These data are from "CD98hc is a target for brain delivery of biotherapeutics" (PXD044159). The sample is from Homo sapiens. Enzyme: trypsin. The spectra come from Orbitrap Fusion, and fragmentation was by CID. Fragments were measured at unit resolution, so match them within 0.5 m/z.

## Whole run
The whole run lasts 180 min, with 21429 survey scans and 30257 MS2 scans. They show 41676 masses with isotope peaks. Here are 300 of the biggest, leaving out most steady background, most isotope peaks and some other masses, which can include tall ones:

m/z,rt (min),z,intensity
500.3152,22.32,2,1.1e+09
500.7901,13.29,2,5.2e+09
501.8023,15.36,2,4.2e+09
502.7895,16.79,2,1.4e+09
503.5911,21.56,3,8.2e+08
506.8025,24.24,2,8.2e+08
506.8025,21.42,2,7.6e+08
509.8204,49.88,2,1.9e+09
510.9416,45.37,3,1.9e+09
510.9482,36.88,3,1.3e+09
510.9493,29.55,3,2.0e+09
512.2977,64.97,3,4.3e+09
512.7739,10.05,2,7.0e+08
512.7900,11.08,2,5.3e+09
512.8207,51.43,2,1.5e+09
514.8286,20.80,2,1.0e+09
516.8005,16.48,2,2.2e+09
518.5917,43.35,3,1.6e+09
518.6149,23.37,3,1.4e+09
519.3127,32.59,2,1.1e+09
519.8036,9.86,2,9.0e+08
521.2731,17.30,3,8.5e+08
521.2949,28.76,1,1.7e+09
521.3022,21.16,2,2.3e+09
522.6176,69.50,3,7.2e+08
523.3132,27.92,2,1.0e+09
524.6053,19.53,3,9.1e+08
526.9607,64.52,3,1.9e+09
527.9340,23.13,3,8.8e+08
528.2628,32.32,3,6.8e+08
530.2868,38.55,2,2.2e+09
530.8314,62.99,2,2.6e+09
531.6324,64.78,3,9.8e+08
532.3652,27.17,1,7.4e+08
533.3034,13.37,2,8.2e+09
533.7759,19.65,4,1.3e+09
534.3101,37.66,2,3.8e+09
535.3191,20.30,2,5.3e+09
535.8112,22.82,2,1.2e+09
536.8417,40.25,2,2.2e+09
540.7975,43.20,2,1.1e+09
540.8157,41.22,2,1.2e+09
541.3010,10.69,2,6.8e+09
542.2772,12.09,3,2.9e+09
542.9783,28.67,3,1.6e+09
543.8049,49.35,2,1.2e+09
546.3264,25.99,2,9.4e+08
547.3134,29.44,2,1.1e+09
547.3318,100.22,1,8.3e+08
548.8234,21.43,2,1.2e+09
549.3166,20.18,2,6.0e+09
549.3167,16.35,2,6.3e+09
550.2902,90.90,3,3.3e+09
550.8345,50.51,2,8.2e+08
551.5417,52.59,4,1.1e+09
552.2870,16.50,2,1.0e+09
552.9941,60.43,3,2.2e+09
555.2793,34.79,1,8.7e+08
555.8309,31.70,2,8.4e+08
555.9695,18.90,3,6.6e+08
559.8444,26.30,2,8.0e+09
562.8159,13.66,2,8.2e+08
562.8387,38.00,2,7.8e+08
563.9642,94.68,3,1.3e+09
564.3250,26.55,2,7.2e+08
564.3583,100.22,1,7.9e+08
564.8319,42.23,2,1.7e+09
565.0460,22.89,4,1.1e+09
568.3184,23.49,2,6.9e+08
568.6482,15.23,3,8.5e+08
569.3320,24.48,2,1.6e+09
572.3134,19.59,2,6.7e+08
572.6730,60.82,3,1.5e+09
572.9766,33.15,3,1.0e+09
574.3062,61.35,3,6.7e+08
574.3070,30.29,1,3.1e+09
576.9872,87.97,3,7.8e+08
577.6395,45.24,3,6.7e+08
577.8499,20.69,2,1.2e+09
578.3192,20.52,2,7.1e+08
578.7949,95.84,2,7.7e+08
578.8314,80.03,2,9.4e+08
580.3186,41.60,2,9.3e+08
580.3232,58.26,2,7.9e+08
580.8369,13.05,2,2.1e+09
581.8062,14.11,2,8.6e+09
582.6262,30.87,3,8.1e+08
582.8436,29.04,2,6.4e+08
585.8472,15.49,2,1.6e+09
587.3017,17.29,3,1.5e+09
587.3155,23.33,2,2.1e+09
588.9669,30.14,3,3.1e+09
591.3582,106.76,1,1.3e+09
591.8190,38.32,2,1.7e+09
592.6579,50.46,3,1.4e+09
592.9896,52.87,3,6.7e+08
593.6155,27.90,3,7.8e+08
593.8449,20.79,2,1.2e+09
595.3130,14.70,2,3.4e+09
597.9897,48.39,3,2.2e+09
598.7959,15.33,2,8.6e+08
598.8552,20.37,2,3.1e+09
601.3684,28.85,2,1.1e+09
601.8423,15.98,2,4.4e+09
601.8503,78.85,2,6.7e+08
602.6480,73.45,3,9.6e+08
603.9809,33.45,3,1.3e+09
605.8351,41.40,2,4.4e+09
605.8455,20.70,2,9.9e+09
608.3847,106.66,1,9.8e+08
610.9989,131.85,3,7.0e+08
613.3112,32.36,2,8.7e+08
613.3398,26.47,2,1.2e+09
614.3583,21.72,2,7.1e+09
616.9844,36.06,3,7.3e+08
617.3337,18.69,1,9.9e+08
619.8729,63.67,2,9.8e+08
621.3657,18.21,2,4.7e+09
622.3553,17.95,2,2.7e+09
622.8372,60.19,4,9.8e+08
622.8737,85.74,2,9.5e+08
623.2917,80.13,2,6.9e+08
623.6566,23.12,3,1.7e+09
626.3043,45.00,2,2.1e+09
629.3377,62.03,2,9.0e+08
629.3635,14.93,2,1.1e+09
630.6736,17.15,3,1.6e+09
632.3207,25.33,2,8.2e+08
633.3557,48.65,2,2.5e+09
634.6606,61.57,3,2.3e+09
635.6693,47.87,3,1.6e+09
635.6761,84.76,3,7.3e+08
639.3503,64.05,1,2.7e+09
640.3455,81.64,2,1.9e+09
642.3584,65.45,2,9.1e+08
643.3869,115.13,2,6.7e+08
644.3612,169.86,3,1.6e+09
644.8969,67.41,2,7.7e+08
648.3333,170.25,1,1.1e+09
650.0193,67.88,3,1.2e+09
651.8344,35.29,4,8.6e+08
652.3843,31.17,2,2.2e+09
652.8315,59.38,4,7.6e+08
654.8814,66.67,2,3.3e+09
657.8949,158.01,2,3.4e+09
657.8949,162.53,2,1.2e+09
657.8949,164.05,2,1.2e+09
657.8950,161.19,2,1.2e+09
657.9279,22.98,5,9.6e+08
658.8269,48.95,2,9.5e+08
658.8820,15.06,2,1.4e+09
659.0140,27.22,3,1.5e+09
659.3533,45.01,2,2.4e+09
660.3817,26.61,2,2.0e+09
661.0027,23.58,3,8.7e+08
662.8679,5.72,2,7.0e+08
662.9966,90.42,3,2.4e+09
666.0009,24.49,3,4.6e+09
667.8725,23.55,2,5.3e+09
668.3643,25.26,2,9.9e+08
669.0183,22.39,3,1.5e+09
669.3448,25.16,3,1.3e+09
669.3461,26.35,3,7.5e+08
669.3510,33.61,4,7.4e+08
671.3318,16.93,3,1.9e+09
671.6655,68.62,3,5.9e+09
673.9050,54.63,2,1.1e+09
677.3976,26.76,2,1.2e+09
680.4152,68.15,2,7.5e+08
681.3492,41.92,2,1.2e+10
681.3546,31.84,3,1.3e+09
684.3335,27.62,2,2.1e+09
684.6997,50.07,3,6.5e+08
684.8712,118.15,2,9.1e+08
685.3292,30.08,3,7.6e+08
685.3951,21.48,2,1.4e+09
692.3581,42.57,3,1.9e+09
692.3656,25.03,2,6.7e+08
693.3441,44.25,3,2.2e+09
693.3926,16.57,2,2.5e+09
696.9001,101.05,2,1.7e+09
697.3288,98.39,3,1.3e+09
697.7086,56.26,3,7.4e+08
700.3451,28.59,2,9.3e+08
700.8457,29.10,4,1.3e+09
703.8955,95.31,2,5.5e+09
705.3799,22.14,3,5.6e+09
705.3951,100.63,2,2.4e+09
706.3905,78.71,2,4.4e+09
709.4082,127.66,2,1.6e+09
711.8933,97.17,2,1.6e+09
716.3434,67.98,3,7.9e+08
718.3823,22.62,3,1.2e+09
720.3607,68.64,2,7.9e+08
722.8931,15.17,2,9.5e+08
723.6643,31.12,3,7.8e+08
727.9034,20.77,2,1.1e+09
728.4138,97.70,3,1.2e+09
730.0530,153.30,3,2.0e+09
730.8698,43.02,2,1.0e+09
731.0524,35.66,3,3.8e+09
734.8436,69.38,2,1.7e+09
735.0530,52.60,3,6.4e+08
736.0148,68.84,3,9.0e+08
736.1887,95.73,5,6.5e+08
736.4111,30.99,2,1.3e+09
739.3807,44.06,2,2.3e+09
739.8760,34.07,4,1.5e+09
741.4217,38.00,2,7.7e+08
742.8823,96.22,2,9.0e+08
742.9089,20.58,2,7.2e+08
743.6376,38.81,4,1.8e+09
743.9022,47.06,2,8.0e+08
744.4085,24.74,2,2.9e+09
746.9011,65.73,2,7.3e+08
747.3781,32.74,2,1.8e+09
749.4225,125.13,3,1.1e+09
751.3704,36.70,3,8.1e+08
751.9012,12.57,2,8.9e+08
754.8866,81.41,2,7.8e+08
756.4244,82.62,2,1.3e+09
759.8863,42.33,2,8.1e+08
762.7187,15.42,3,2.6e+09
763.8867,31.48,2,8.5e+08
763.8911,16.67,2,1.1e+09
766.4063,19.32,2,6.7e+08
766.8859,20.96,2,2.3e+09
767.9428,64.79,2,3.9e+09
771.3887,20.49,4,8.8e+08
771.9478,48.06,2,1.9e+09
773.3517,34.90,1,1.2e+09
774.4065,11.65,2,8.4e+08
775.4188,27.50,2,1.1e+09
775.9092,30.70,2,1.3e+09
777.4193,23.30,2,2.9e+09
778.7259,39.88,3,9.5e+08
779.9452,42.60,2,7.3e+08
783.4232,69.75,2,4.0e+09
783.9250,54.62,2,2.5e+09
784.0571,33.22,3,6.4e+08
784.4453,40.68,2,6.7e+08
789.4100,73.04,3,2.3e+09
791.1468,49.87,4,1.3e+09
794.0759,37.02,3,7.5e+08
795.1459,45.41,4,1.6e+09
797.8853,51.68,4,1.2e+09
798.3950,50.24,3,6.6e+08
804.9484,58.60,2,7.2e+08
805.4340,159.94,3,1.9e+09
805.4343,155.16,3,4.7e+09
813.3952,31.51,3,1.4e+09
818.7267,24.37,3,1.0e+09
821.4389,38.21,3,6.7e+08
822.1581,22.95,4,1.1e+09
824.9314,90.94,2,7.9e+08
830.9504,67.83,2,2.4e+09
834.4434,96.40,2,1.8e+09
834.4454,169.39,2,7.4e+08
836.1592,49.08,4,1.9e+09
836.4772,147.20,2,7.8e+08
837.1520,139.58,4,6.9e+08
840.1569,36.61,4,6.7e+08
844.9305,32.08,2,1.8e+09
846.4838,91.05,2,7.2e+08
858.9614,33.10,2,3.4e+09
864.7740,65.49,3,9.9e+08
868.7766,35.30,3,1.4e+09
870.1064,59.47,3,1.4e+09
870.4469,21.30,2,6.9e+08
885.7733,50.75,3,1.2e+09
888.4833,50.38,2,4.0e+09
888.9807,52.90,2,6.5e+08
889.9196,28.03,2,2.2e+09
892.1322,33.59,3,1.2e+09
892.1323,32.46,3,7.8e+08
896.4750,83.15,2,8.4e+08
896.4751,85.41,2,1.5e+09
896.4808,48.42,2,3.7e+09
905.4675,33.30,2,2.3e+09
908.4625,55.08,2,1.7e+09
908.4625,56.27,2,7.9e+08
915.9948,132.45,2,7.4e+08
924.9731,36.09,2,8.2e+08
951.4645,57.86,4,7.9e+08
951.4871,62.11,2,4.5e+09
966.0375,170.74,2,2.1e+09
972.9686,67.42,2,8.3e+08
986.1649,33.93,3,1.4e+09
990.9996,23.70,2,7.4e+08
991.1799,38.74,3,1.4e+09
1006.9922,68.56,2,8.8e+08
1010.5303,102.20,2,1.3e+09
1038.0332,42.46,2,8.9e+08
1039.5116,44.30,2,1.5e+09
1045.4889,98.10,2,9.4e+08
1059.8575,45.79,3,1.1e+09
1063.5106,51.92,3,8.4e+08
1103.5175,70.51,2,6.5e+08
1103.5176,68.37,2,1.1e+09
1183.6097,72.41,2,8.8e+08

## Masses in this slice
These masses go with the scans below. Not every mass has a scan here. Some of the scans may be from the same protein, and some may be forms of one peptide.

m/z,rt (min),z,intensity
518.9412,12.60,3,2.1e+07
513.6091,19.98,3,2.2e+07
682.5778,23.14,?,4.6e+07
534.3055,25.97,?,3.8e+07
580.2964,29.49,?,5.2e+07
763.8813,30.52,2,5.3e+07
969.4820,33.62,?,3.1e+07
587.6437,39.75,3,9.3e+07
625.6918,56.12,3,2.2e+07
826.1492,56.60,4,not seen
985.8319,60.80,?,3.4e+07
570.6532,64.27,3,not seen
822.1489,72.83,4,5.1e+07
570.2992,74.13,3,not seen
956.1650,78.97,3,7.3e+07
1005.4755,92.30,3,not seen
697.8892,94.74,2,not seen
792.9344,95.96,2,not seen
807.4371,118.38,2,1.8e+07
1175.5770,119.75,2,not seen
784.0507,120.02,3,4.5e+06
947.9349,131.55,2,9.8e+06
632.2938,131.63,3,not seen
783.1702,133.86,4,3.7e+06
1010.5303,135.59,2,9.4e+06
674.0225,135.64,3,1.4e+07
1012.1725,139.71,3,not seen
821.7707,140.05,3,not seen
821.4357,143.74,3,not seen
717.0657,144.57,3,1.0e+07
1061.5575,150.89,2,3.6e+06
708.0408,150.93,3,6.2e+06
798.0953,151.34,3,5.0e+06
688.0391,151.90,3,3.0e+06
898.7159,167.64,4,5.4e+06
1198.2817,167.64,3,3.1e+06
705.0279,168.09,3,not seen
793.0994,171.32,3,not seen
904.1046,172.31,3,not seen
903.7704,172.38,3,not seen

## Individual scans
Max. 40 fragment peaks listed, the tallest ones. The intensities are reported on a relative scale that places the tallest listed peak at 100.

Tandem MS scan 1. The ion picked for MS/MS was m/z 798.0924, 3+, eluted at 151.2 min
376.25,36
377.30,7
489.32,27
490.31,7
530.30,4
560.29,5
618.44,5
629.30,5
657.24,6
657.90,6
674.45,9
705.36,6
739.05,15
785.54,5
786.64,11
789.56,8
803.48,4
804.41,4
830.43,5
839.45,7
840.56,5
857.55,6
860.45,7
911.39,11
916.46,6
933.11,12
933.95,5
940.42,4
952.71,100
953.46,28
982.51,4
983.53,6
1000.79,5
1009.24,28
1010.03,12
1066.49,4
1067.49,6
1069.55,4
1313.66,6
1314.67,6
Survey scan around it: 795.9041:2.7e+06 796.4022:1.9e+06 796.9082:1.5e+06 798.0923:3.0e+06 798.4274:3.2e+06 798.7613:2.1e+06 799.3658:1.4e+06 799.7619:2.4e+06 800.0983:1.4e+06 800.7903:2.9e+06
Best match: [+229.1629]-LDGNPITEDEYLENALK[+229.1629]
Assignment confidence: 99%
Annotation:
* 376.25 = y1
* 377.30 = y1 M+1
* 489.32 = y2
* 490.31 = y2 M+1
* 560.29 = y3
* 629.30 = b4
* 674.45 = y4
* 739.05 = b11++
* 785.54 = y5-H2O
* 786.64 = b12-H2O++
* 803.48 = y5
* 839.45 = b6
* 840.56 = b6 M+1
* 916.46 = y6
* 940.42 = b7
* 952.71 = b15++
* 1009.24 = b16++
* 1069.55 = b8
* 1313.66 = b10
* 1314.67 = b10 M+1

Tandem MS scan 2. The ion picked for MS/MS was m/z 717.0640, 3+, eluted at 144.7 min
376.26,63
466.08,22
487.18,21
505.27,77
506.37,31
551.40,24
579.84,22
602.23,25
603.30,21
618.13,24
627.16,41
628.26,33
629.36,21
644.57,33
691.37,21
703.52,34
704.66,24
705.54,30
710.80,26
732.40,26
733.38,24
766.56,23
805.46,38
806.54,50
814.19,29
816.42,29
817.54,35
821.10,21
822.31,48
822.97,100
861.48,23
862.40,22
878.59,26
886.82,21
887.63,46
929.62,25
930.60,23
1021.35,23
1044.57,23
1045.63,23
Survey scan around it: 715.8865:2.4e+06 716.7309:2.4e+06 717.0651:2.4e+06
Best match: [+229.1629]-TSLATILDGGEENLEK[+229.1629] via the M+1 peak
Assignment confidence: 80%
Could also be: [+229.1629]-TSLATILDGGEEN[+0.9840]LEK[+229.1629] - 10%
The extra dalton could be deamidation or an isotope peak.
Annotation, assuming the first:
* 376.26 = y1
* 505.27 = y2
* 506.37 = y2 M+1
* 551.40 = b9++
* 579.84 = b10++
* 602.23 = b4
* 618.13 = y3
* 644.57 = b11++
* 703.52 = b5
* 710.80 = precursor-H2O+++
* 732.40 = y4
* 816.42 = b6
* 822.31 = b14++
* 861.48 = y5
* 886.82 = b15++
* 929.62 = b7
* 1044.57 = b8

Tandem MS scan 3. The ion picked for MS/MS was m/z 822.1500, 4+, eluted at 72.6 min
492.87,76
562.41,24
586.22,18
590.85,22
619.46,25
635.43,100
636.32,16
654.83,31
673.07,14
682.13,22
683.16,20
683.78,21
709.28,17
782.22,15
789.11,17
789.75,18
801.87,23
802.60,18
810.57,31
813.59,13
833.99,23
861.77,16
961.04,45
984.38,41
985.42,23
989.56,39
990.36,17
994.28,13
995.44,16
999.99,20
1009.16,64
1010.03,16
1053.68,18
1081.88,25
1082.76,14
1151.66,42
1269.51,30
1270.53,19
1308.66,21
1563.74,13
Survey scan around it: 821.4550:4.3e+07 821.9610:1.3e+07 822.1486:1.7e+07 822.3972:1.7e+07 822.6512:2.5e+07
Best match: [+229.1629]-GPQGLQGQQGGAGPTGPP[+15.9949]GEP[+15.9949]GDP[+15.9949]GPMGPIGSR
Assignment confidence: 25%
Could also be: [+229.1629]-GPQGLQGQQGGAGPTGPP[+15.9949]GEP[+15.9949]GDPGPM[+15.9949]GPIGSR - 10%; none of these - 65%
The peaks do not settle the modification site.
Annotation, assuming the first:
* 492.87 = y10++
* 562.41 = b9++
* 586.22 = y6
* 590.85 = b10++
* 619.46 = b11++
* 635.43 = y13++
* 654.83 = b12++
* 801.87 = b16-H2O++
* 810.57 = b16++ or b6
* 861.77 = y18++
* 961.04 = y20++
* 984.38 = y10
* 985.42 = y10 M+1
* 989.56 = y21++
* 995.44 = b8
* 999.99 = b20-H2O++
* 1009.16 = b20++
* 1053.68 = y23++
* 1081.88 = y24++
* 1151.66 = b23++
* 1269.51 = y13
* 1270.53 = y13 M+1
* 1308.66 = b12
* 1563.74 = b15

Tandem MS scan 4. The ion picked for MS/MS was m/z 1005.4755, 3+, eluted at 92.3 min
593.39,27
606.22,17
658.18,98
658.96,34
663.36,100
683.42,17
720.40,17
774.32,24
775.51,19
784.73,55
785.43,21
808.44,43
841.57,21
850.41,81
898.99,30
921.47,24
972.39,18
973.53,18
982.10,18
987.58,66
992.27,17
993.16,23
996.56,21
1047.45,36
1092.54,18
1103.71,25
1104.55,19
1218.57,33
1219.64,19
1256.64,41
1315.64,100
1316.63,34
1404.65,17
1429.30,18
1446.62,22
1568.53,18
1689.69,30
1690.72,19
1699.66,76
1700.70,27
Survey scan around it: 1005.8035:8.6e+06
Best match: [+229.1629]-SADRDWYSDNEMPPEALSQGC[+57.0215]K[+229.1629]
Assignment confidence: 99%
Annotation:
* 593.39 = y3
* 606.22 = b8++
* 663.36 = b9++
* 720.40 = b10++
* 774.32 = b5
* 784.73 = b11++
* 808.44 = y5
* 841.57 = b12-H2O++
* 850.41 = b12++
* 898.99 = b13++
* 921.47 = y6
* 1047.45 = b16++
* 1218.57 = y9
* 1219.64 = y9 M+1
* 1256.64 = y19++
* 1315.64 = y10
* 1316.63 = y10 M+1
* 1446.62 = y11
* 1568.53 = b11
* 1689.69 = y13
* 1690.72 = y13 M+1
* 1699.66 = b12
* 1700.70 = b12 M+1

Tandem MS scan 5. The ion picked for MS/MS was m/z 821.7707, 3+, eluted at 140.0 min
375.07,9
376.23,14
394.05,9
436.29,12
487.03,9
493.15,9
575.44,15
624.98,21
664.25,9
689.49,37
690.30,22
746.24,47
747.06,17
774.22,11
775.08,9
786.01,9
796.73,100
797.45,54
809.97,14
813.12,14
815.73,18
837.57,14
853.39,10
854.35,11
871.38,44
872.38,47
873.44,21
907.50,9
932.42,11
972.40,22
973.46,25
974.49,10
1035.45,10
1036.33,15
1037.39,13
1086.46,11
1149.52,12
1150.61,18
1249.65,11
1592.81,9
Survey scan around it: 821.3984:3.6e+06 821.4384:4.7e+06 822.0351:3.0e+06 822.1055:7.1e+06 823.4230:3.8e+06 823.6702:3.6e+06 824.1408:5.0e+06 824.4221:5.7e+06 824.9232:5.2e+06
Best match: [+229.1629]-QYLSGELEVELTPQGTLAER via the M+1 peak
Assignment confidence: 90%
Annotation:
* 375.07 = y3
* 436.29 = y8++
* 487.03 = y9++
* 493.15 = a2
* 575.44 = b8++
* 624.98 = b9++
* 689.49 = b10++
* 746.24 = b11++
* 774.22 = y7
* 796.73 = b12++
* 815.73 = precursor-H2O+++
* 853.39 = y8-H2O
* 854.35 = y8-NH3
* 871.38 = y8
* 907.50 = b6
* 972.40 = y9
* 1035.45 = b17-H2O++
* 1149.52 = b8

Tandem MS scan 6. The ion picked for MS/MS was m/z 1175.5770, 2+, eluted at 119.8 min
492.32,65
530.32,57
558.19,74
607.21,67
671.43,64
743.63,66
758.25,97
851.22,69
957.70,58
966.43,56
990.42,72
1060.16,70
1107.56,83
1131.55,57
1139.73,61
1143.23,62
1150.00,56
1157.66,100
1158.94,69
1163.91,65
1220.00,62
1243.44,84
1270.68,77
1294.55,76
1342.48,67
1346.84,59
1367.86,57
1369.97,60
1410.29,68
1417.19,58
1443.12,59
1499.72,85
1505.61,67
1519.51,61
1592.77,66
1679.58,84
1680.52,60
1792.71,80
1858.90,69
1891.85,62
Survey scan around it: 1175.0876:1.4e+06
Best match: [+229.1629]-TQVLSSYVYNDEDDVFAR
Assignment confidence: 99%
Annotation:
* 492.32 = y4
* 530.32 = a3
* 558.19 = b3
* 607.21 = y5
* 671.43 = b4
* 758.25 = b5
* 851.22 = y7
* 966.43 = y8
* 990.42 = b7-H2O
* 1107.56 = b8
* 1243.44 = y10
* 1270.68 = b9
* 1342.48 = y11
* 1499.72 = b11
* 1505.61 = y12
* 1592.77 = y13
* 1679.58 = y14
* 1680.52 = y14 M+1
* 1792.71 = y15
* 1858.90 = b14
* 1891.85 = y16

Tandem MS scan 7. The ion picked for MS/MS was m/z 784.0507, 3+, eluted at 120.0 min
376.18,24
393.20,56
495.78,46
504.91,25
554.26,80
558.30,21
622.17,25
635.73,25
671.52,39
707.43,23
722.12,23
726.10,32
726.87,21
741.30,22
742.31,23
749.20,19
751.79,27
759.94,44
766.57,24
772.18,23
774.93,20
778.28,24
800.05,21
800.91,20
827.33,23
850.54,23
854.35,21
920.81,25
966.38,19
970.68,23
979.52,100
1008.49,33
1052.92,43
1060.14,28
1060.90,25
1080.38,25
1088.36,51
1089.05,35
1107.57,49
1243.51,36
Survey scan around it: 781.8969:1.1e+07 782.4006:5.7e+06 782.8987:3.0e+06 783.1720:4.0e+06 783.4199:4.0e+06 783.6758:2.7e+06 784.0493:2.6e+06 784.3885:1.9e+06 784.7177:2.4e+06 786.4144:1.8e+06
The same neutral mass as scan 6, in a different charge state and at about the same time. Recurring here: scan 6's b3, b8, y8 and y10.
Best match: [+229.1629]-TQVLSSYVYNDEDDVFAR
Assignment confidence: 90%
Annotation:
* 376.18 = y3-NH3
* 393.20 = y3
* 504.91 = b7++
* 554.26 = b8++
* 558.30 = b3
* 622.17 = y10++
* 635.73 = b9++
* 671.52 = b4 or y11++
* 778.28 = precursor-H2O+++
* 920.81 = b14-H2O++
* 966.38 = y8
* 970.68 = b15-H2O++
* 979.52 = b15++
* 1008.49 = b7
* 1052.92 = b16++
* 1080.38 = y9
* 1088.36 = b17++
* 1107.57 = b8
* 1243.51 = y10

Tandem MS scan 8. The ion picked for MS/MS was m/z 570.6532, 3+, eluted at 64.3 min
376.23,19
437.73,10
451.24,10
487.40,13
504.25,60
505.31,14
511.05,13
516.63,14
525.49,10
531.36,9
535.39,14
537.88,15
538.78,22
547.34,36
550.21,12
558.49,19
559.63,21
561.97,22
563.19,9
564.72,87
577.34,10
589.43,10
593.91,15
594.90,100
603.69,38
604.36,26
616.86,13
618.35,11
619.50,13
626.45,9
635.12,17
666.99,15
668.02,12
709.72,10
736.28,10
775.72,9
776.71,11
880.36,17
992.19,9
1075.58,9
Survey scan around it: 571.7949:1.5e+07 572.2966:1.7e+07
Best match: [+229.1629]-FQETEQTIQK[+229.1629]
Assignment confidence: 99%
Annotation:
* 376.23 = y1
* 504.25 = y2
* 538.78 = y7++
* 547.34 = b7++
* 564.72 = precursor-H2O+++
* 594.90 = b8-H2O++
* 603.69 = b8++ or y8++

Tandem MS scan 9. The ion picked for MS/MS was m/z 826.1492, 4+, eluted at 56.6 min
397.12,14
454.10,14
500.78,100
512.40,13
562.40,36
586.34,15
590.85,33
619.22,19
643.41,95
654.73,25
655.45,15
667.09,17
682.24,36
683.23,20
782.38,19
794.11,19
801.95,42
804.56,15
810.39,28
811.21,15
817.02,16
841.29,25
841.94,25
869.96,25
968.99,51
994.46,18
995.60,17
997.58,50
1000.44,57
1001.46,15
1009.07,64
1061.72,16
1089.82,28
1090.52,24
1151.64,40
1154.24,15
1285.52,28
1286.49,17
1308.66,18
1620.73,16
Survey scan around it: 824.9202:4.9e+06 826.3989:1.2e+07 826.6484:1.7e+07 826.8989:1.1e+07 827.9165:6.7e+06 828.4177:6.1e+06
Best match: [+229.1629]-GPQGLQGQQGGAGPTGPP[+15.9949]GEP[+15.9949]GDP[+15.9949]GPM[+15.9949]GPIGSR
Assignment confidence: 25%
Could also be: [+229.1629]-GPQGLQGQQGGAGPTGPP[+15.9949]GEP[+15.9949]GDP[+15.9949]GP[+15.9949]MGPIGSR - 10%; none of these - 65%
The peaks do not settle the modification site.
Annotation, assuming the first:
* 500.78 = y10++
* 562.40 = b9++
* 586.34 = y6
* 590.85 = b10++
* 643.41 = y13++
* 682.24 = b5
* 683.23 = b5 M+1
* 782.38 = a6 or b15++
* 801.95 = b16-H2O++
* 810.39 = b6
* 811.21 = b6 M+1
* 841.29 = y17++
* 869.96 = y18++
* 968.99 = y20++
* 997.58 = y21++
* 1000.44 = y10
* 1001.46 = y10 M+1
* 1009.07 = b20++
* 1061.72 = y23++
* 1089.82 = y24++
* 1151.64 = b23++
* 1154.24 = y25++
* 1285.52 = y13
* 1286.49 = y13 M+1
* 1308.66 = b12
* 1620.73 = b16

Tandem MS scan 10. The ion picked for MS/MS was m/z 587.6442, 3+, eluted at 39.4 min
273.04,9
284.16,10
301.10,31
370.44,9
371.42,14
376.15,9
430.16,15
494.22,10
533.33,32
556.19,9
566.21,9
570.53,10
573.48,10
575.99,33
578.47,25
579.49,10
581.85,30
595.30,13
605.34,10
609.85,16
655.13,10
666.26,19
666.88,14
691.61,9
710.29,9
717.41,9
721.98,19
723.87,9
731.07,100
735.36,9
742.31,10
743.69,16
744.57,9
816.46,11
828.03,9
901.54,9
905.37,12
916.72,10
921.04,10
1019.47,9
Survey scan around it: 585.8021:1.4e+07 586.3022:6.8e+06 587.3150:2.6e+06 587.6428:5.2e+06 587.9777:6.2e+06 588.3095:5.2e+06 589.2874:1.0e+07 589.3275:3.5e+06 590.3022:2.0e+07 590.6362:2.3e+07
Best match: YHEISIIYHNDK[+229.1629]
Assignment confidence: 99%
Annotation:
* 273.04 = a2
* 301.10 = b2
* 376.15 = y1
* 430.16 = b3
* 533.33 = y11+++
* 566.21 = y7++
* 581.85 = precursor-H2O+++
* 605.34 = y3
* 609.85 = y8++
* 666.26 = y9++
* 721.98 = y10-H2O++
* 731.07 = y10++
* 742.31 = y4
* 905.37 = y5
* 1019.47 = b8

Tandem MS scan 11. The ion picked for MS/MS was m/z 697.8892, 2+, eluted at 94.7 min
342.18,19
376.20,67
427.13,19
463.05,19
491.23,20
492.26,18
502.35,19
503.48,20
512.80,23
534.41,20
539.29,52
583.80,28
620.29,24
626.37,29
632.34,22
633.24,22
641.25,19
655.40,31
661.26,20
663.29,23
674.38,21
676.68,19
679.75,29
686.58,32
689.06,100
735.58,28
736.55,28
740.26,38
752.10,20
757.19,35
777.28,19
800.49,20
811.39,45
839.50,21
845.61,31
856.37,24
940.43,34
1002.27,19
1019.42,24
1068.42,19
Best match: LDLLEANSYK[+229.1629]
Assignment confidence: 99%
Annotation:
* 342.18 = b3
* 376.20 = y1
* 539.29 = y2
* 583.80 = y8++
* 626.37 = y3
* 641.25 = y9++
* 655.40 = b6
* 689.06 = precursor-H2O++
* 740.26 = y4
* 811.39 = y5
* 856.37 = b8
* 940.43 = y6
* 1019.42 = b9

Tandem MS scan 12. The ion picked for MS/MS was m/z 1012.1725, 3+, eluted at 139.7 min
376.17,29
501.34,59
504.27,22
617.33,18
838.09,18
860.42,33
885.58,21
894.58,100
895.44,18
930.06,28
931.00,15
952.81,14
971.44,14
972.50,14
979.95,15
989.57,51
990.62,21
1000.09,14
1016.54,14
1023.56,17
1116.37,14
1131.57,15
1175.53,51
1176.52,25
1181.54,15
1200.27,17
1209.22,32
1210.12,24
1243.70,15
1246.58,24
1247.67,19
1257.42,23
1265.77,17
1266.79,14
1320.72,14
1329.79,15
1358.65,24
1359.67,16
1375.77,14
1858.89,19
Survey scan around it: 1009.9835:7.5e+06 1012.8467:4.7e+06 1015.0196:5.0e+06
Best match: [+229.1629]-GLTPPASYN[+0.9840]LDDDQAAWENELQK[+229.1629]
Assignment confidence: 55%
Could also be: [+229.1629]-GLTPPASYNLDDDQAAWENELQK[+229.1629] via the M+1 peak - 20%; [+229.1629]-GLTPPASYNLDDDQ[+0.9840]AAWENELQK[+229.1629] - 10%
Annotation, assuming the first:
* 376.17 = y1
* 501.34 = b3
* 504.27 = y2
* 617.33 = y3
* 838.09 = y12++
* 860.42 = y5
* 894.58 = b15++
* 952.81 = y14++
* 971.44 = y6-H2O
* 989.57 = y6
* 990.62 = y6 M+1
* 1016.54 = b8
* 1023.56 = b17++
* 1131.57 = b9
* 1175.53 = y7
* 1176.52 = y7 M+1
* 1209.22 = b20++
* 1246.58 = y8
* 1247.67 = y8 M+1

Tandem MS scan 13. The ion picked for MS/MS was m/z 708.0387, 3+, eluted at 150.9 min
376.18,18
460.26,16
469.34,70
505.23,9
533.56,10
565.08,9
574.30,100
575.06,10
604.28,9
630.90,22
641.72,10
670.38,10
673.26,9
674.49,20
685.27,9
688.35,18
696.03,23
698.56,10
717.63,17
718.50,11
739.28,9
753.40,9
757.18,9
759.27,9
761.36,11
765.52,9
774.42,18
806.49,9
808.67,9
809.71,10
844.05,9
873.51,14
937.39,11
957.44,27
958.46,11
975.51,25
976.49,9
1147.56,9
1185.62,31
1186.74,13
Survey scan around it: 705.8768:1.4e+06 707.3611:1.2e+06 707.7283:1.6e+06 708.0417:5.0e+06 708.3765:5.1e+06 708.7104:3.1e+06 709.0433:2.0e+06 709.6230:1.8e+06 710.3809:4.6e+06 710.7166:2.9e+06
Best match: TGESTVLSSIPLPSDDFK[+229.1629]
Assignment confidence: 90%
Annotation:
* 376.18 = y1
* 469.34 = y6++
* 505.23 = y2-H2O
* 574.30 = y8++
* 630.90 = y9++
* 641.72 = b13++
* 670.38 = b7-H2O
* 674.49 = y10++
* 685.27 = b14++
* 688.35 = b7
* 753.40 = y4
* 774.42 = y12++
* 937.39 = y6
* 957.44 = b10-H2O
* 958.46 = b10-H2O M+1
* 975.51 = b10
* 976.49 = b10 M+1
* 1147.56 = y8
* 1185.62 = b12
* 1186.74 = b12 M+1

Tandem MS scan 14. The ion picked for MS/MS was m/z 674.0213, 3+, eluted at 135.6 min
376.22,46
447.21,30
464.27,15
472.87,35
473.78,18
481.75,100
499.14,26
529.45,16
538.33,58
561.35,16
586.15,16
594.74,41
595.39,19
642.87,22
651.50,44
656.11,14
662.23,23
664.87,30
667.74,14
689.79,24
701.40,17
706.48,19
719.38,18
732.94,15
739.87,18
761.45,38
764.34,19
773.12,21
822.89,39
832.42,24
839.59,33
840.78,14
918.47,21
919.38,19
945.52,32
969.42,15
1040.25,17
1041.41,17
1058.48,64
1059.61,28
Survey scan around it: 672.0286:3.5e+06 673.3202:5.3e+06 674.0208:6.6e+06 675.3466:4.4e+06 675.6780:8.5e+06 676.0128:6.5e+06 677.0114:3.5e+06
Best match: NDLGVGYLLIGDNDNAK[+229.1629]
Assignment confidence: 99%
Annotation:
* 376.22 = y1
* 447.21 = y2
* 464.27 = b9-H2O++
* 481.75 = y7++
* 499.14 = b5
* 538.33 = y8++
* 561.35 = y3
* 594.74 = y9++
* 651.50 = y10++
* 719.38 = b7
* 732.94 = y11++
* 761.45 = y12++
* 822.89 = b16++
* 832.42 = b8
* 839.59 = y14++
* 945.52 = b9
* 1058.48 = b10
* 1059.61 = b10 M+1

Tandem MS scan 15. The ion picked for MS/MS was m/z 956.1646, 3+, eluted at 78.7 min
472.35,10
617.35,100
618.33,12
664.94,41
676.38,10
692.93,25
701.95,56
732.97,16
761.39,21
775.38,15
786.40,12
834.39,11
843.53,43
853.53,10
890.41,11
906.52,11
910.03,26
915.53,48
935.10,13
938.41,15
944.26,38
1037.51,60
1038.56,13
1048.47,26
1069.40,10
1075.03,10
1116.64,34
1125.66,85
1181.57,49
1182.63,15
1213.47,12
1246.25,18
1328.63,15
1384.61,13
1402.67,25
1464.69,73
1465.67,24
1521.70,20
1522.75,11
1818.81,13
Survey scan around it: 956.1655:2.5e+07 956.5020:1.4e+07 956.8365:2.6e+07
Best match: [+229.1629]-GETGPP[+15.9949]GPVGSP[+15.9949]GLP[+15.9949]GAIGTDGTP[+15.9949]GAK[+229.1629]
Assignment confidence: 35%
Could also be: none of these - 65%
Annotation:
* 617.35 = y4
* 618.33 = y4 M+1
* 676.38 = b13++
* 692.93 = y13-H2O++
* 701.95 = y13++
* 732.97 = b14++
* 775.38 = y6
* 834.39 = y16-H2O++
* 843.53 = y16++
* 853.53 = b17++
* 890.41 = y7
* 906.52 = y18-H2O++
* 910.03 = b18++
* 915.53 = y18++
* 938.41 = b8
* 1037.51 = b9
* 1038.56 = b9 M+1
* 1048.47 = y9
* 1075.03 = b22++
* 1116.64 = b23-H2O++
* 1125.66 = b23++
* 1181.57 = b11
* 1182.63 = b11 M+1
* 1246.25 = b26++
* 1402.67 = y13
* 1464.69 = b14
* 1465.67 = b14 M+1
* 1818.81 = b18

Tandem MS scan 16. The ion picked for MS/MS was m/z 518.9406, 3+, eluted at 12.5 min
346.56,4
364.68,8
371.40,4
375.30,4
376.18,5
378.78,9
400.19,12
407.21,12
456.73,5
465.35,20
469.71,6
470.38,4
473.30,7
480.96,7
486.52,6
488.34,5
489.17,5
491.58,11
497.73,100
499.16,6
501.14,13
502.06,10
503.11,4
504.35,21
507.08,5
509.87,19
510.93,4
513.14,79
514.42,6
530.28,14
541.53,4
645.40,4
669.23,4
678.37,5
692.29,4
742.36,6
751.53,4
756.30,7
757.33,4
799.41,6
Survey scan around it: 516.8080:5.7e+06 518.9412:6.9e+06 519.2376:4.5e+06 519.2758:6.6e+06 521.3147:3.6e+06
Best match: [+229.1629]-GM[+15.9949]AGGHGPDGPK[+229.1629]
Assignment confidence: 98%
Annotation:
* 376.18 = y1
* 378.78 = b6++
* 400.19 = y6++
* 407.21 = b7++
* 473.30 = y2
* 497.73 = y8++
* 504.35 = b9-H2O++
* 530.28 = y3
* 645.40 = y4
* 742.36 = y5
* 756.30 = b6
* 757.33 = b6 M+1
* 799.41 = y6

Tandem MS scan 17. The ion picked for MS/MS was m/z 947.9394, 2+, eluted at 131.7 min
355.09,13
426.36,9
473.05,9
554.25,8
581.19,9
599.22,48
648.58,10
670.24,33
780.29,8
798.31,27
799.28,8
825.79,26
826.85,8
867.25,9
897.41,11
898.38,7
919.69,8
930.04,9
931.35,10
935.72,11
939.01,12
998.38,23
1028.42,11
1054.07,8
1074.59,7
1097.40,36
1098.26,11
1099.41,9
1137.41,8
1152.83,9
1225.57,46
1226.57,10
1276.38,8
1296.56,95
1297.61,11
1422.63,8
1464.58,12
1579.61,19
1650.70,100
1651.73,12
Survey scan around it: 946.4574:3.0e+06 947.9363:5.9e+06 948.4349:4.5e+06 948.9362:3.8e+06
Best match: [+229.1629]-GC[+57.0215]YWAMVQAPADAPE
Assignment confidence: 99%
Annotation:
* 581.19 = y6-H2O
* 599.22 = y6
* 670.24 = y7
* 780.29 = y8-H2O
* 798.31 = y8
* 799.28 = y8 M+1
* 867.25 = b5
* 897.41 = y9
* 898.38 = y9 M+1
* 939.01 = precursor-H2O++
* 998.38 = b6
* 1028.42 = y10
* 1097.40 = b7
* 1098.26 = b7 M+1
* 1099.41 = y11
* 1225.57 = b8
* 1226.57 = b8 M+1
* 1296.56 = b9
* 1297.61 = b9 M+1
* 1464.58 = b11
* 1579.61 = b12
* 1650.70 = b13
* 1651.73 = b13 M+1

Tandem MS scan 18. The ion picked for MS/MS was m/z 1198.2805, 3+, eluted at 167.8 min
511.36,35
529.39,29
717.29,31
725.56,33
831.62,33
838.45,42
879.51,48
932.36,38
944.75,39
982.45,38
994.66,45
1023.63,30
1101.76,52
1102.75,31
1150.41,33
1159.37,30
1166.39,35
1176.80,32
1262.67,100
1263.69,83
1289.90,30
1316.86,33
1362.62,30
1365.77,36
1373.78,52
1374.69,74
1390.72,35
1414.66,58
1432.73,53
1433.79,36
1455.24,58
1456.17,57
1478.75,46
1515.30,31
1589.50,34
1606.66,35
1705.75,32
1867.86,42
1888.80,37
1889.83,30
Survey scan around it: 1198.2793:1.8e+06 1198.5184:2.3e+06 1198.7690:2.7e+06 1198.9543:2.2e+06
Best match: [+229.1629]-FETN[+0.9840]PEDSPADQTLIVQSQPVEVIYDAK[+229.1629]
Assignment confidence: 65%
Could also be: [+229.1629]-FETNPEDSPADQTLIVQSQ[+0.9840]PVEVIYDAK[+229.1629] - 10%; none of these - 25%
The peaks do not settle the modification site.
Annotation, assuming the first:
* 725.56 = y4
* 838.45 = y5
* 879.51 = b14-H2O++
* 944.75 = b15++
* 994.66 = b16++
* 1150.41 = b8
* 1166.39 = b19++
* 1262.67 = y9
* 1263.69 = y9 M+1
* 1390.72 = y10
* 1888.80 = b15
* 1889.83 = b15 M+1

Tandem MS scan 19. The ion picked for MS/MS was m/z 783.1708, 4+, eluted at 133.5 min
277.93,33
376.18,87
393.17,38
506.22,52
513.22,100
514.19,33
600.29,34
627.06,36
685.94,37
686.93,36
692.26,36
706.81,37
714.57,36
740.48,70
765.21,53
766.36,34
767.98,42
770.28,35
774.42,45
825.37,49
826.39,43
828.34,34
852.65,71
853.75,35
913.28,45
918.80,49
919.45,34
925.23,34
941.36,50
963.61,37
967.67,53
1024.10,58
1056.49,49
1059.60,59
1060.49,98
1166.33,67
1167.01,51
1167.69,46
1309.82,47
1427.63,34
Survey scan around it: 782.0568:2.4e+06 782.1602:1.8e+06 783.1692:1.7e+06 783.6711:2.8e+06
Best match: [+229.1629]-EQEVLIDEQLHSPEGLAVDWVHK[+229.1629]
Assignment confidence: 99%
Annotation:
* 376.18 = y1
* 513.22 = y2
* 514.19 = y2 M+1
* 692.26 = y16+++ or y10++
* 740.48 = y11++
* 767.98 = y18+++
* 828.34 = b5
* 852.65 = y13++
* 913.28 = y5
* 941.36 = b6
* 967.67 = b15++
* 1024.10 = b16++
* 1056.49 = b7
* 1059.60 = b17++
* 1166.33 = b19++

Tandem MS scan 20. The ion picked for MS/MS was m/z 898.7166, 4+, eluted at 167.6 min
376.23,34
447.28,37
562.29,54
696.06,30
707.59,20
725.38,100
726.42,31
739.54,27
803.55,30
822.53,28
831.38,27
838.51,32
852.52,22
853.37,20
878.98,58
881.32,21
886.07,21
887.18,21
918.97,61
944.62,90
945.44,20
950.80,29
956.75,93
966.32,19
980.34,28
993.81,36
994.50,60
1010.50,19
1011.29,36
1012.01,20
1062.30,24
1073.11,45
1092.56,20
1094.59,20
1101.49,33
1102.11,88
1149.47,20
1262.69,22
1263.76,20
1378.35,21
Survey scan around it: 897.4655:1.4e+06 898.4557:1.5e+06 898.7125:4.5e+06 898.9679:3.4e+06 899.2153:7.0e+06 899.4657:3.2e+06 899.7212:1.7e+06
Best match: [+229.1629]-FETNPEDSPADQTLIVQSQPVEVIYDAK[+229.1629]
Assignment confidence: 90%
Annotation:
* 376.23 = y1
* 447.28 = y2
* 562.29 = y3
* 696.06 = y10++
* 725.38 = y4
* 726.42 = y4 M+1
* 739.54 = y11++
* 803.55 = y12++
* 831.38 = b13++
* 838.51 = y5
* 878.98 = b14-H2O++
* 944.62 = b15++
* 966.32 = y15++
* 993.81 = b16++
* 1092.56 = b18-H2O++
* 1101.49 = b18++
* 1149.47 = b8
* 1262.69 = y9

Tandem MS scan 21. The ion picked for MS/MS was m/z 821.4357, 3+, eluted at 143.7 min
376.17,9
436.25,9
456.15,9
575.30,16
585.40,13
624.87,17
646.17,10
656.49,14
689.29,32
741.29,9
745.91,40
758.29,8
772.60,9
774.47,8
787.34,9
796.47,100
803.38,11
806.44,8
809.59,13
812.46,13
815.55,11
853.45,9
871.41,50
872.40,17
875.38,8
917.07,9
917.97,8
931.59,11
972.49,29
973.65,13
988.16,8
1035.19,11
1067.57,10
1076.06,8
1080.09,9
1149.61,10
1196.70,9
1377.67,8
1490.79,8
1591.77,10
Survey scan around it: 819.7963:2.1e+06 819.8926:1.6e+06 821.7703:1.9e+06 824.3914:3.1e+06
Best match: [+229.1629]-QYLSGELEVELTPQGTLAER
Assignment confidence: 90%
Annotation:
* 436.25 = y8++
* 575.30 = b8++
* 624.87 = b9++
* 646.17 = y6
* 689.29 = b10++
* 745.91 = b11++
* 774.47 = y7
* 787.34 = b12-H2O++
* 796.47 = b12++
* 815.55 = precursor-H2O+++
* 853.45 = y8-H2O
* 871.41 = y8
* 872.40 = y8 M+1
* 972.49 = y9
* 973.65 = y9 M+1
* 988.16 = b16++
* 1067.57 = y10-H2O
* 1080.09 = b18++
* 1149.61 = b8
* 1377.67 = b10
* 1490.79 = b11
* 1591.77 = b12

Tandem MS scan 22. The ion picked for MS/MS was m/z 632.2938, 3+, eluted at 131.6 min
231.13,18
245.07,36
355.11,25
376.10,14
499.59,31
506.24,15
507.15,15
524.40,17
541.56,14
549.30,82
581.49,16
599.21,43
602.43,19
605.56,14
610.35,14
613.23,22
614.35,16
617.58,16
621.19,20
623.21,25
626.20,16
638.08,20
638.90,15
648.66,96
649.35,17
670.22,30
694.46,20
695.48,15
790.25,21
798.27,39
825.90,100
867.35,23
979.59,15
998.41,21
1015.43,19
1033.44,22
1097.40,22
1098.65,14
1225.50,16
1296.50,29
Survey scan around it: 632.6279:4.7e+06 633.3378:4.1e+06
The same neutral mass as scan 17, in a different charge state and at about the same time. The peaks in common include that scan's b5, b6, b7, b8, b9, y6, y7 and y8.
Best match: [+229.1629]-GC[+57.0215]YWAMVQAPADAPE
Assignment confidence: 99%
Annotation:
* 245.07 = y2
* 499.59 = b6++
* 549.30 = b7++
* 599.21 = y6
* 610.35 = b3
* 613.23 = b8++
* 626.20 = precursor-H2O+++
* 648.66 = b9++
* 670.22 = y7
* 790.25 = b12++
* 798.27 = y8
* 825.90 = b13++
* 867.35 = b5
* 998.41 = b6
* 1097.40 = b7
* 1225.50 = b8
* 1296.50 = b9

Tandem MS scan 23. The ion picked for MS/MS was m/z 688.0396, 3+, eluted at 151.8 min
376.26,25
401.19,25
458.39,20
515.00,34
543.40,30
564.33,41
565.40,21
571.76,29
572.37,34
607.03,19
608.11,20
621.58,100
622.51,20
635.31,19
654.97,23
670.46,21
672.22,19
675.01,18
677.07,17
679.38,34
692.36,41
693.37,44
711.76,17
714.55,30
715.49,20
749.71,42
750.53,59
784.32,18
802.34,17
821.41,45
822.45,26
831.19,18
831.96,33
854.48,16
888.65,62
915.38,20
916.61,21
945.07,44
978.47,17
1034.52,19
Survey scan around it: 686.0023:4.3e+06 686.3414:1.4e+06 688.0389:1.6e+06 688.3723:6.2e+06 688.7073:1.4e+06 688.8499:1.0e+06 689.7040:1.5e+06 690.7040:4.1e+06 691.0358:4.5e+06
Best match: [+229.1629]-EQADELLGGVEGAYILR
Assignment confidence: 99%
Annotation:
* 401.19 = y3
* 543.40 = b8++
* 564.33 = y4
* 565.40 = y4 M+1
* 571.76 = b9++
* 621.58 = b10++
* 635.31 = y5
* 677.07 = b11-H2O++
* 692.36 = y6
* 714.55 = b12++
* 749.71 = b13++
* 784.32 = b5-H2O
* 802.34 = b5
* 821.41 = y7
* 822.45 = y7 M+1
* 915.38 = b6
* 1034.52 = y10

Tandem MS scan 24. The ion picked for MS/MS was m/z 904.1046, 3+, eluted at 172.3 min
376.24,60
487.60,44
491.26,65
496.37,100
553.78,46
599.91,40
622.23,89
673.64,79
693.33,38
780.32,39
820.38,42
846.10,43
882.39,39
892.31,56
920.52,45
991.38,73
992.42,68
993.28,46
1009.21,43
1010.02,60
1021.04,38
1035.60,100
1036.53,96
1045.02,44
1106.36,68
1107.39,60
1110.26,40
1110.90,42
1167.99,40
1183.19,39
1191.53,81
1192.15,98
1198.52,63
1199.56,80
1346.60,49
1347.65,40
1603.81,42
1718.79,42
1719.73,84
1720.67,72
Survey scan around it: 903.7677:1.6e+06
Best match: [+229.1629]-SEFLLTDYFEEDPNSAMDK[+229.1629] via the M+1 peak
Assignment confidence: 90%
Could also be: [+229.1629]-SEFLLTDYFEEDPN[+0.9840]SAMDK[+229.1629] - 10%
The extra dalton could be deamidation or an isotope peak.
Annotation, assuming the first:
* 376.24 = y1
* 491.26 = y2
* 496.37 = y7++
* 553.78 = y8++
* 622.23 = y3
* 673.64 = b9++
* 693.33 = y4
* 780.32 = y5
* 920.52 = b6
* 991.38 = y7
* 1009.21 = b15++
* 1035.60 = b7 or b16-H2O++
* 1106.36 = y8
* 1107.39 = y8 M+1
* 1110.26 = b17++
* 1167.99 = b18++
* 1198.52 = b8
* 1603.81 = b11
* 1718.79 = b12

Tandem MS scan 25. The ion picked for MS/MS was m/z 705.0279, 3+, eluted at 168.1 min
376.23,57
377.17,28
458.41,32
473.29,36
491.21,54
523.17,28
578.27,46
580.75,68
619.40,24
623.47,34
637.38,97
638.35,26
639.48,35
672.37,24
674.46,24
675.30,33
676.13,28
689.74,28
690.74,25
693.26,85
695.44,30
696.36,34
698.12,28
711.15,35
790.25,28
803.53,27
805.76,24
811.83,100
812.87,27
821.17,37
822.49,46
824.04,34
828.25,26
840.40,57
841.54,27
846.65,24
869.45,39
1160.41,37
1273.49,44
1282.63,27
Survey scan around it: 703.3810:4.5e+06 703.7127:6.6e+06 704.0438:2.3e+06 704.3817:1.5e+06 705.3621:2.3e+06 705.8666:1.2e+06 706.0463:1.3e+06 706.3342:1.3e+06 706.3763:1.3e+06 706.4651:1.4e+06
Best match: [+229.1629]-FPELEAEDIFDSDK[+229.1629]
Assignment confidence: 99%
Annotation:
* 376.23 = y1
* 491.21 = y2
* 523.17 = b7++
* 578.27 = y3
* 580.75 = b8++
* 637.38 = b9++
* 693.26 = y4
* 711.15 = b10++
* 811.83 = b12++
* 840.40 = y5
* 841.54 = y5 M+1
* 1160.41 = b8
* 1273.49 = b9

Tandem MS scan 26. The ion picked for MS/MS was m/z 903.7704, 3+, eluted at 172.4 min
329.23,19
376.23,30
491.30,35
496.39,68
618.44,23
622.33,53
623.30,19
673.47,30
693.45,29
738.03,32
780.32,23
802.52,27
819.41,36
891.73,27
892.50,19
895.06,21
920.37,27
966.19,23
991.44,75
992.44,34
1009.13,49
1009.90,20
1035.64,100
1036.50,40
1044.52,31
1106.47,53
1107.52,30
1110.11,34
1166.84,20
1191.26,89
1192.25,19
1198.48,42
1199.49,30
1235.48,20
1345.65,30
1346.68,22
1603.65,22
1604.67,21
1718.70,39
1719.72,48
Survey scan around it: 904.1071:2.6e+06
Best match: [+229.1629]-SEFLLTDYFEEDPNSAMDK[+229.1629]
Assignment confidence: 99%
Annotation:
* 376.23 = y1
* 491.30 = y2
* 496.39 = y7++
* 618.44 = y9++
* 622.33 = y3
* 623.30 = y3 M+1
* 673.47 = b9++
* 693.45 = y4
* 738.03 = b10++
* 780.32 = y5
* 802.52 = b11++
* 819.41 = b5
* 895.06 = y13++
* 920.37 = b6
* 991.44 = y7
* 992.44 = y7 M+1
* 1009.13 = b15++
* 1035.64 = b7 or b16-H2O++
* 1044.52 = b16++
* 1106.47 = y8
* 1107.52 = y8 M+1
* 1110.11 = b17++
* 1198.48 = b8
* 1199.49 = b8 M+1
* 1235.48 = y9
* 1345.65 = b9
* 1346.68 = b9 M+1
* 1603.65 = b11
* 1604.67 = b11 M+1
* 1718.70 = b12
* 1719.72 = b12 M+1

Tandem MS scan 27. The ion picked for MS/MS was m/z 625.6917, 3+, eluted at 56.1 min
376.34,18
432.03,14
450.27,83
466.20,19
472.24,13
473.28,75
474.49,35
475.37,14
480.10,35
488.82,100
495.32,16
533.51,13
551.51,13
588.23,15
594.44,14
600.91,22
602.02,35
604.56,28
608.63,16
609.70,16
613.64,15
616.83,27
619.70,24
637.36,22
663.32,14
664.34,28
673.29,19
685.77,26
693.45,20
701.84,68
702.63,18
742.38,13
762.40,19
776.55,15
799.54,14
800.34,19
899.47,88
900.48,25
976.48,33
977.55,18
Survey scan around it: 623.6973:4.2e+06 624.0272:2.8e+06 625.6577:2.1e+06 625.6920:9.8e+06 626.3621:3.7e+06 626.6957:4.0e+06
Best match: IYDLNK[+229.1629]PEAEPK[+229.1629]
Assignment confidence: 99%
Annotation:
* 376.34 = y1
* 450.27 = y6++
* 473.28 = y2
* 488.82 = b6++
* 588.23 = y11+++
* 602.02 = b8++
* 637.36 = b9++
* 673.29 = y4
* 685.77 = y8++
* 701.84 = b10++
* 742.38 = y9++
* 800.34 = y10++
* 899.47 = y6
* 900.48 = y6 M+1
* 976.48 = b6
* 977.55 = b6 M+1

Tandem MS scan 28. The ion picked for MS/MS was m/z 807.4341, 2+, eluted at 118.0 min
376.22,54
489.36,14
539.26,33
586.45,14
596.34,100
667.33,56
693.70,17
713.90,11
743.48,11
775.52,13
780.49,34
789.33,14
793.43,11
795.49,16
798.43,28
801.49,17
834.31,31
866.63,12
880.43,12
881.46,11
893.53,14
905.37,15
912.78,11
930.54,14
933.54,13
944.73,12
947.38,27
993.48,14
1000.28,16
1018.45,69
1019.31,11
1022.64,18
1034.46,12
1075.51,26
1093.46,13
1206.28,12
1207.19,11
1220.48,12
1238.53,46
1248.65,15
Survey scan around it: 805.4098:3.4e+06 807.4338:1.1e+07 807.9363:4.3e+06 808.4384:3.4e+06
Best match: IFDSEEILAGYK[+229.1629]
Assignment confidence: 99%
Annotation:
* 376.22 = y1
* 539.26 = y2
* 596.34 = y3
* 667.33 = y4
* 780.49 = y5
* 798.43 = precursor-H2O++
* 834.31 = b7
* 893.53 = y6
* 947.38 = b8
* 1018.45 = b9
* 1019.31 = b9 M+1
* 1022.64 = y7
* 1075.51 = b10
* 1220.48 = b11-H2O
* 1238.53 = y9 or b11

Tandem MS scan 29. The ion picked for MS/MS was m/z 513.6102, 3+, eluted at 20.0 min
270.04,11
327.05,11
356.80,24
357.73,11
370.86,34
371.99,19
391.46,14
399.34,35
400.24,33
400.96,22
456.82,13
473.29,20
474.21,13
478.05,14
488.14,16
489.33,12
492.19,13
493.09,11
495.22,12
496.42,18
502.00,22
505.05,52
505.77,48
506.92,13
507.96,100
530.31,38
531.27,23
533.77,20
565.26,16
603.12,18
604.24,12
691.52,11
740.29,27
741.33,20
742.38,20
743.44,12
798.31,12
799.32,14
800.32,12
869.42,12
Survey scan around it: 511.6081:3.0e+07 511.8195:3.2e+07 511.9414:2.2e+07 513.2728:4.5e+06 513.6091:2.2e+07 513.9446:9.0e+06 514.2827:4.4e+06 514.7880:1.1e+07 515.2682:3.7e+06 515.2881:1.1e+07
Compared with scan 16, the neutral mass is about 15.99 Da lighter. The peaks in common include that scan's y2, y3, y5 and y6. Shifted by that mass, divided by the ion's charge: scan 16's b6 to 740.29, b6++ to 370.86, b7++ to 399.34.
Best match: [+229.1629]-GMAGGHGPDGPK[+229.1629]
Assignment confidence: 99%
Annotation:
* 370.86 = b6++
* 399.34 = b7++
* 473.29 = y2
* 505.05 = b9++
* 530.31 = y3
* 533.77 = b10++
* 740.29 = b6
* 742.38 = y5
* 743.44 = y5 M+1
* 799.32 = y6

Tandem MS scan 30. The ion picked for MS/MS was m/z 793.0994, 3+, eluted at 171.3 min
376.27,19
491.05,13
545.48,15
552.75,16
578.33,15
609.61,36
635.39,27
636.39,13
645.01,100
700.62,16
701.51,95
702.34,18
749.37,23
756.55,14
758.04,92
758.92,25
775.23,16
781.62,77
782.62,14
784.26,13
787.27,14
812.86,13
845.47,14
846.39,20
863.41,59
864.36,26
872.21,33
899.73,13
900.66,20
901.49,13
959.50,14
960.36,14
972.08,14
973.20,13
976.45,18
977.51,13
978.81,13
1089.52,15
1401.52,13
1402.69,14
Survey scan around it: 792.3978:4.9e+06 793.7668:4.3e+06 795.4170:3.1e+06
Best match: [+229.1629]-ESTSLLDELALINNGSDK[+229.1629]
Assignment confidence: 99%
Annotation:
* 376.27 = y1
* 545.48 = y8++
* 552.75 = b8++
* 578.33 = y3
* 609.61 = b9++
* 635.39 = y4
* 636.39 = y4 M+1
* 645.01 = b10++
* 701.51 = b11++
* 749.37 = y5
* 758.04 = b12++
* 787.27 = precursor-H2O+++
* 845.47 = y6-H2O
* 846.39 = y6-NH3
* 863.41 = y6
* 864.36 = y6 M+1
* 872.21 = b14++
* 900.66 = b15++
* 959.50 = y7-NH3
* 976.45 = y7
* 977.51 = y7 M+1
* 1089.52 = y8
* 1402.69 = y11

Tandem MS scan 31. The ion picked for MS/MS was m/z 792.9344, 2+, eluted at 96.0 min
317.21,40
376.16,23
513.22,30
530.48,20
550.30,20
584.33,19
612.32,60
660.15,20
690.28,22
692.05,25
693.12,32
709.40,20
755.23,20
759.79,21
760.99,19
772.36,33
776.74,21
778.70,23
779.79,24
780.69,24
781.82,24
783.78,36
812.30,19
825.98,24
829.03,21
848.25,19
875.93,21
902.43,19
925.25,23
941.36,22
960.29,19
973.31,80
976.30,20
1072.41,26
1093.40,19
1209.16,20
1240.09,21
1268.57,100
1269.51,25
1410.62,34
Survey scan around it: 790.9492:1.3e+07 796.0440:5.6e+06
Best match: [+229.1629]-SPVVPGEVVAMDR
Assignment confidence: 99%
Annotation:
* 317.21 = b1
* 513.22 = b3
* 584.33 = a4
* 612.32 = b4
* 690.28 = y6
* 709.40 = b5
* 783.78 = precursor-H2O++
* 973.31 = y9
* 1072.41 = y10
* 1093.40 = b9
* 1268.57 = y12
* 1269.51 = y12 M+1
* 1410.62 = b12

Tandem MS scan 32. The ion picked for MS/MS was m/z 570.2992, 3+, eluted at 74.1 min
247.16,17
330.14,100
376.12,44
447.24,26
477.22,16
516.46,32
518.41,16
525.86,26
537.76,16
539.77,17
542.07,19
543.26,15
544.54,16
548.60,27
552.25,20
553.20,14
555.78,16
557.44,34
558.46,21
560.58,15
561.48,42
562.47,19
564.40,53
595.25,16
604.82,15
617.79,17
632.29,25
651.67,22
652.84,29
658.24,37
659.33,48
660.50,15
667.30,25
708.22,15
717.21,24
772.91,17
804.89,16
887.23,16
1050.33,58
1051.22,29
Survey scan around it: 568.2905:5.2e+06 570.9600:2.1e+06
Best match: no peptide assigned

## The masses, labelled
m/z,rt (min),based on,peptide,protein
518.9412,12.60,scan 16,[+229.1629]-GM[+15.9949]AGGHGPDGPK[+229.1629],COL5A2
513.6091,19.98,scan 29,[+229.1629]-GMAGGHGPDGPK[+229.1629],COL5A2
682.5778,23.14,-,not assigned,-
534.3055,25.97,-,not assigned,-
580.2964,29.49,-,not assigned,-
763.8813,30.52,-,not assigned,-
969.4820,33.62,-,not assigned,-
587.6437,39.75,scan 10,YHEISIIYHNDK[+229.1629],LAMA4
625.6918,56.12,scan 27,IYDLNK[+229.1629]PEAEPK[+229.1629],STRAP
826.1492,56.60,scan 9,[+229.1629]-GPQGLQGQQGGAGPTGPP[+15.9949]GEP[+15.9949]GDP[+15.9949]GPM[+15.9949]GPIGSR (only a guess),"COL5A2, if the peptide is right"
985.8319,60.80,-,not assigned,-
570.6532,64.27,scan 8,[+229.1629]-FQETEQTIQK[+229.1629],EMILIN2
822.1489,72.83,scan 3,[+229.1629]-GPQGLQGQQGGAGPTGPP[+15.9949]GEP[+15.9949]GDP[+15.9949]GPMGPIGSR (only a guess),"COL5A2, if the peptide is right"
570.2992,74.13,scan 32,not assigned,-
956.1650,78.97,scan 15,[+229.1629]-GETGPP[+15.9949]GPVGSP[+15.9949]GLP[+15.9949]GAIGTDGTP[+15.9949]GAK[+229.1629] (only a guess),"COL5A2, if the peptide is right"
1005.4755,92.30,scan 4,[+229.1629]-SADRDWYSDNEMPPEALSQGC[+57.0215]K[+229.1629],ALPL
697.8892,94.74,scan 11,LDLLEANSYK[+229.1629],NOSTRIN
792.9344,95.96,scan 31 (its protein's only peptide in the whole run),[+229.1629]-SPVVPGEVVAMDR,GALNT15 (rests on one peptide)
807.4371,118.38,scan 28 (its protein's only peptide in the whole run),IFDSEEILAGYK[+229.1629],NARS1 (rests on one peptide)
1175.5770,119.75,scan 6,[+229.1629]-TQVLSSYVYNDEDDVFAR,DNASE1L1
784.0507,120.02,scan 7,[+229.1629]-TQVLSSYVYNDEDDVFAR,DNASE1L1
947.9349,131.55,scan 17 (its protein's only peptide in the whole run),[+229.1629]-GC[+57.0215]YWAMVQAPADAPE,TAP1 (rests on one peptide)
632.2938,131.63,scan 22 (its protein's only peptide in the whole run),[+229.1629]-GC[+57.0215]YWAMVQAPADAPE,TAP1 (rests on one peptide)
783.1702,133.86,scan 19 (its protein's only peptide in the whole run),[+229.1629]-EQEVLIDEQLHSPEGLAVDWVHK[+229.1629],LRP8 (rests on one peptide)
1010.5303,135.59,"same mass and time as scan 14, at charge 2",NDLGVGYLLIGDNDNAK[+229.1629],ASPH
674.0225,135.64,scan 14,NDLGVGYLLIGDNDNAK[+229.1629],ASPH
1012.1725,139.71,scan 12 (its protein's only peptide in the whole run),[+229.1629]-GLTPPASYN[+0.9840]LDDDQAAWENELQK[+229.1629] (modification uncertain),ERC1 (rests on one peptide)
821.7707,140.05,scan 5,[+229.1629]-QYLSGELEVELTPQGTLAER via the M+1 peak,OXCT1
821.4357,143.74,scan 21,[+229.1629]-QYLSGELEVELTPQGTLAER,OXCT1
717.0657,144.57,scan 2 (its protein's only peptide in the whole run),[+229.1629]-TSLATILDGGEENLEK[+229.1629] via the M+1 peak (uncertain),NELFCD (rests on one peptide)
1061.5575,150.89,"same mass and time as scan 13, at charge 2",TGESTVLSSIPLPSDDFK[+229.1629],PALMD
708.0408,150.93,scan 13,TGESTVLSSIPLPSDDFK[+229.1629],PALMD
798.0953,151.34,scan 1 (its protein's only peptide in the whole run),[+229.1629]-LDGNPITEDEYLENALK[+229.1629],GBP4 (rests on one peptide)
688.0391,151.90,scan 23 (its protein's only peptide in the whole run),[+229.1629]-EQADELLGGVEGAYILR,CHN2 (rests on one peptide)
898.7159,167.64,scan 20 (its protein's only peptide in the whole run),[+229.1629]-FETNPEDSPADQTLIVQSQPVEVIYDAK[+229.1629],VPS13C (rests on one peptide)
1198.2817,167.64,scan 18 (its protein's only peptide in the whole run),[+229.1629]-FETN[+0.9840]PEDSPADQTLIVQSQPVEVIYDAK[+229.1629] (uncertain),"VPS13C, if the peptide is right (rests on one peptide)"
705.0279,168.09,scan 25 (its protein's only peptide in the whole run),[+229.1629]-FPELEAEDIFDSDK[+229.1629],CLMN (rests on one peptide)
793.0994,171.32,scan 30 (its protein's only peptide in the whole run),[+229.1629]-ESTSLLDELALINNGSDK[+229.1629],SESTD1 (rests on one peptide)
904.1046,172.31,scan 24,[+229.1629]-SEFLLTDYFEEDPNSAMDK[+229.1629] via the M+1 peak,NOSTRIN
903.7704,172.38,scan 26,[+229.1629]-SEFLLTDYFEEDPNSAMDK[+229.1629],NOSTRIN

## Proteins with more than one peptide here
- Scans 11, 24 and 26: 2 peptides of Nostrin (NOSTRIN, Q8IVI9). These scans cover residues 277-295 and 356-365 of its 506 residues.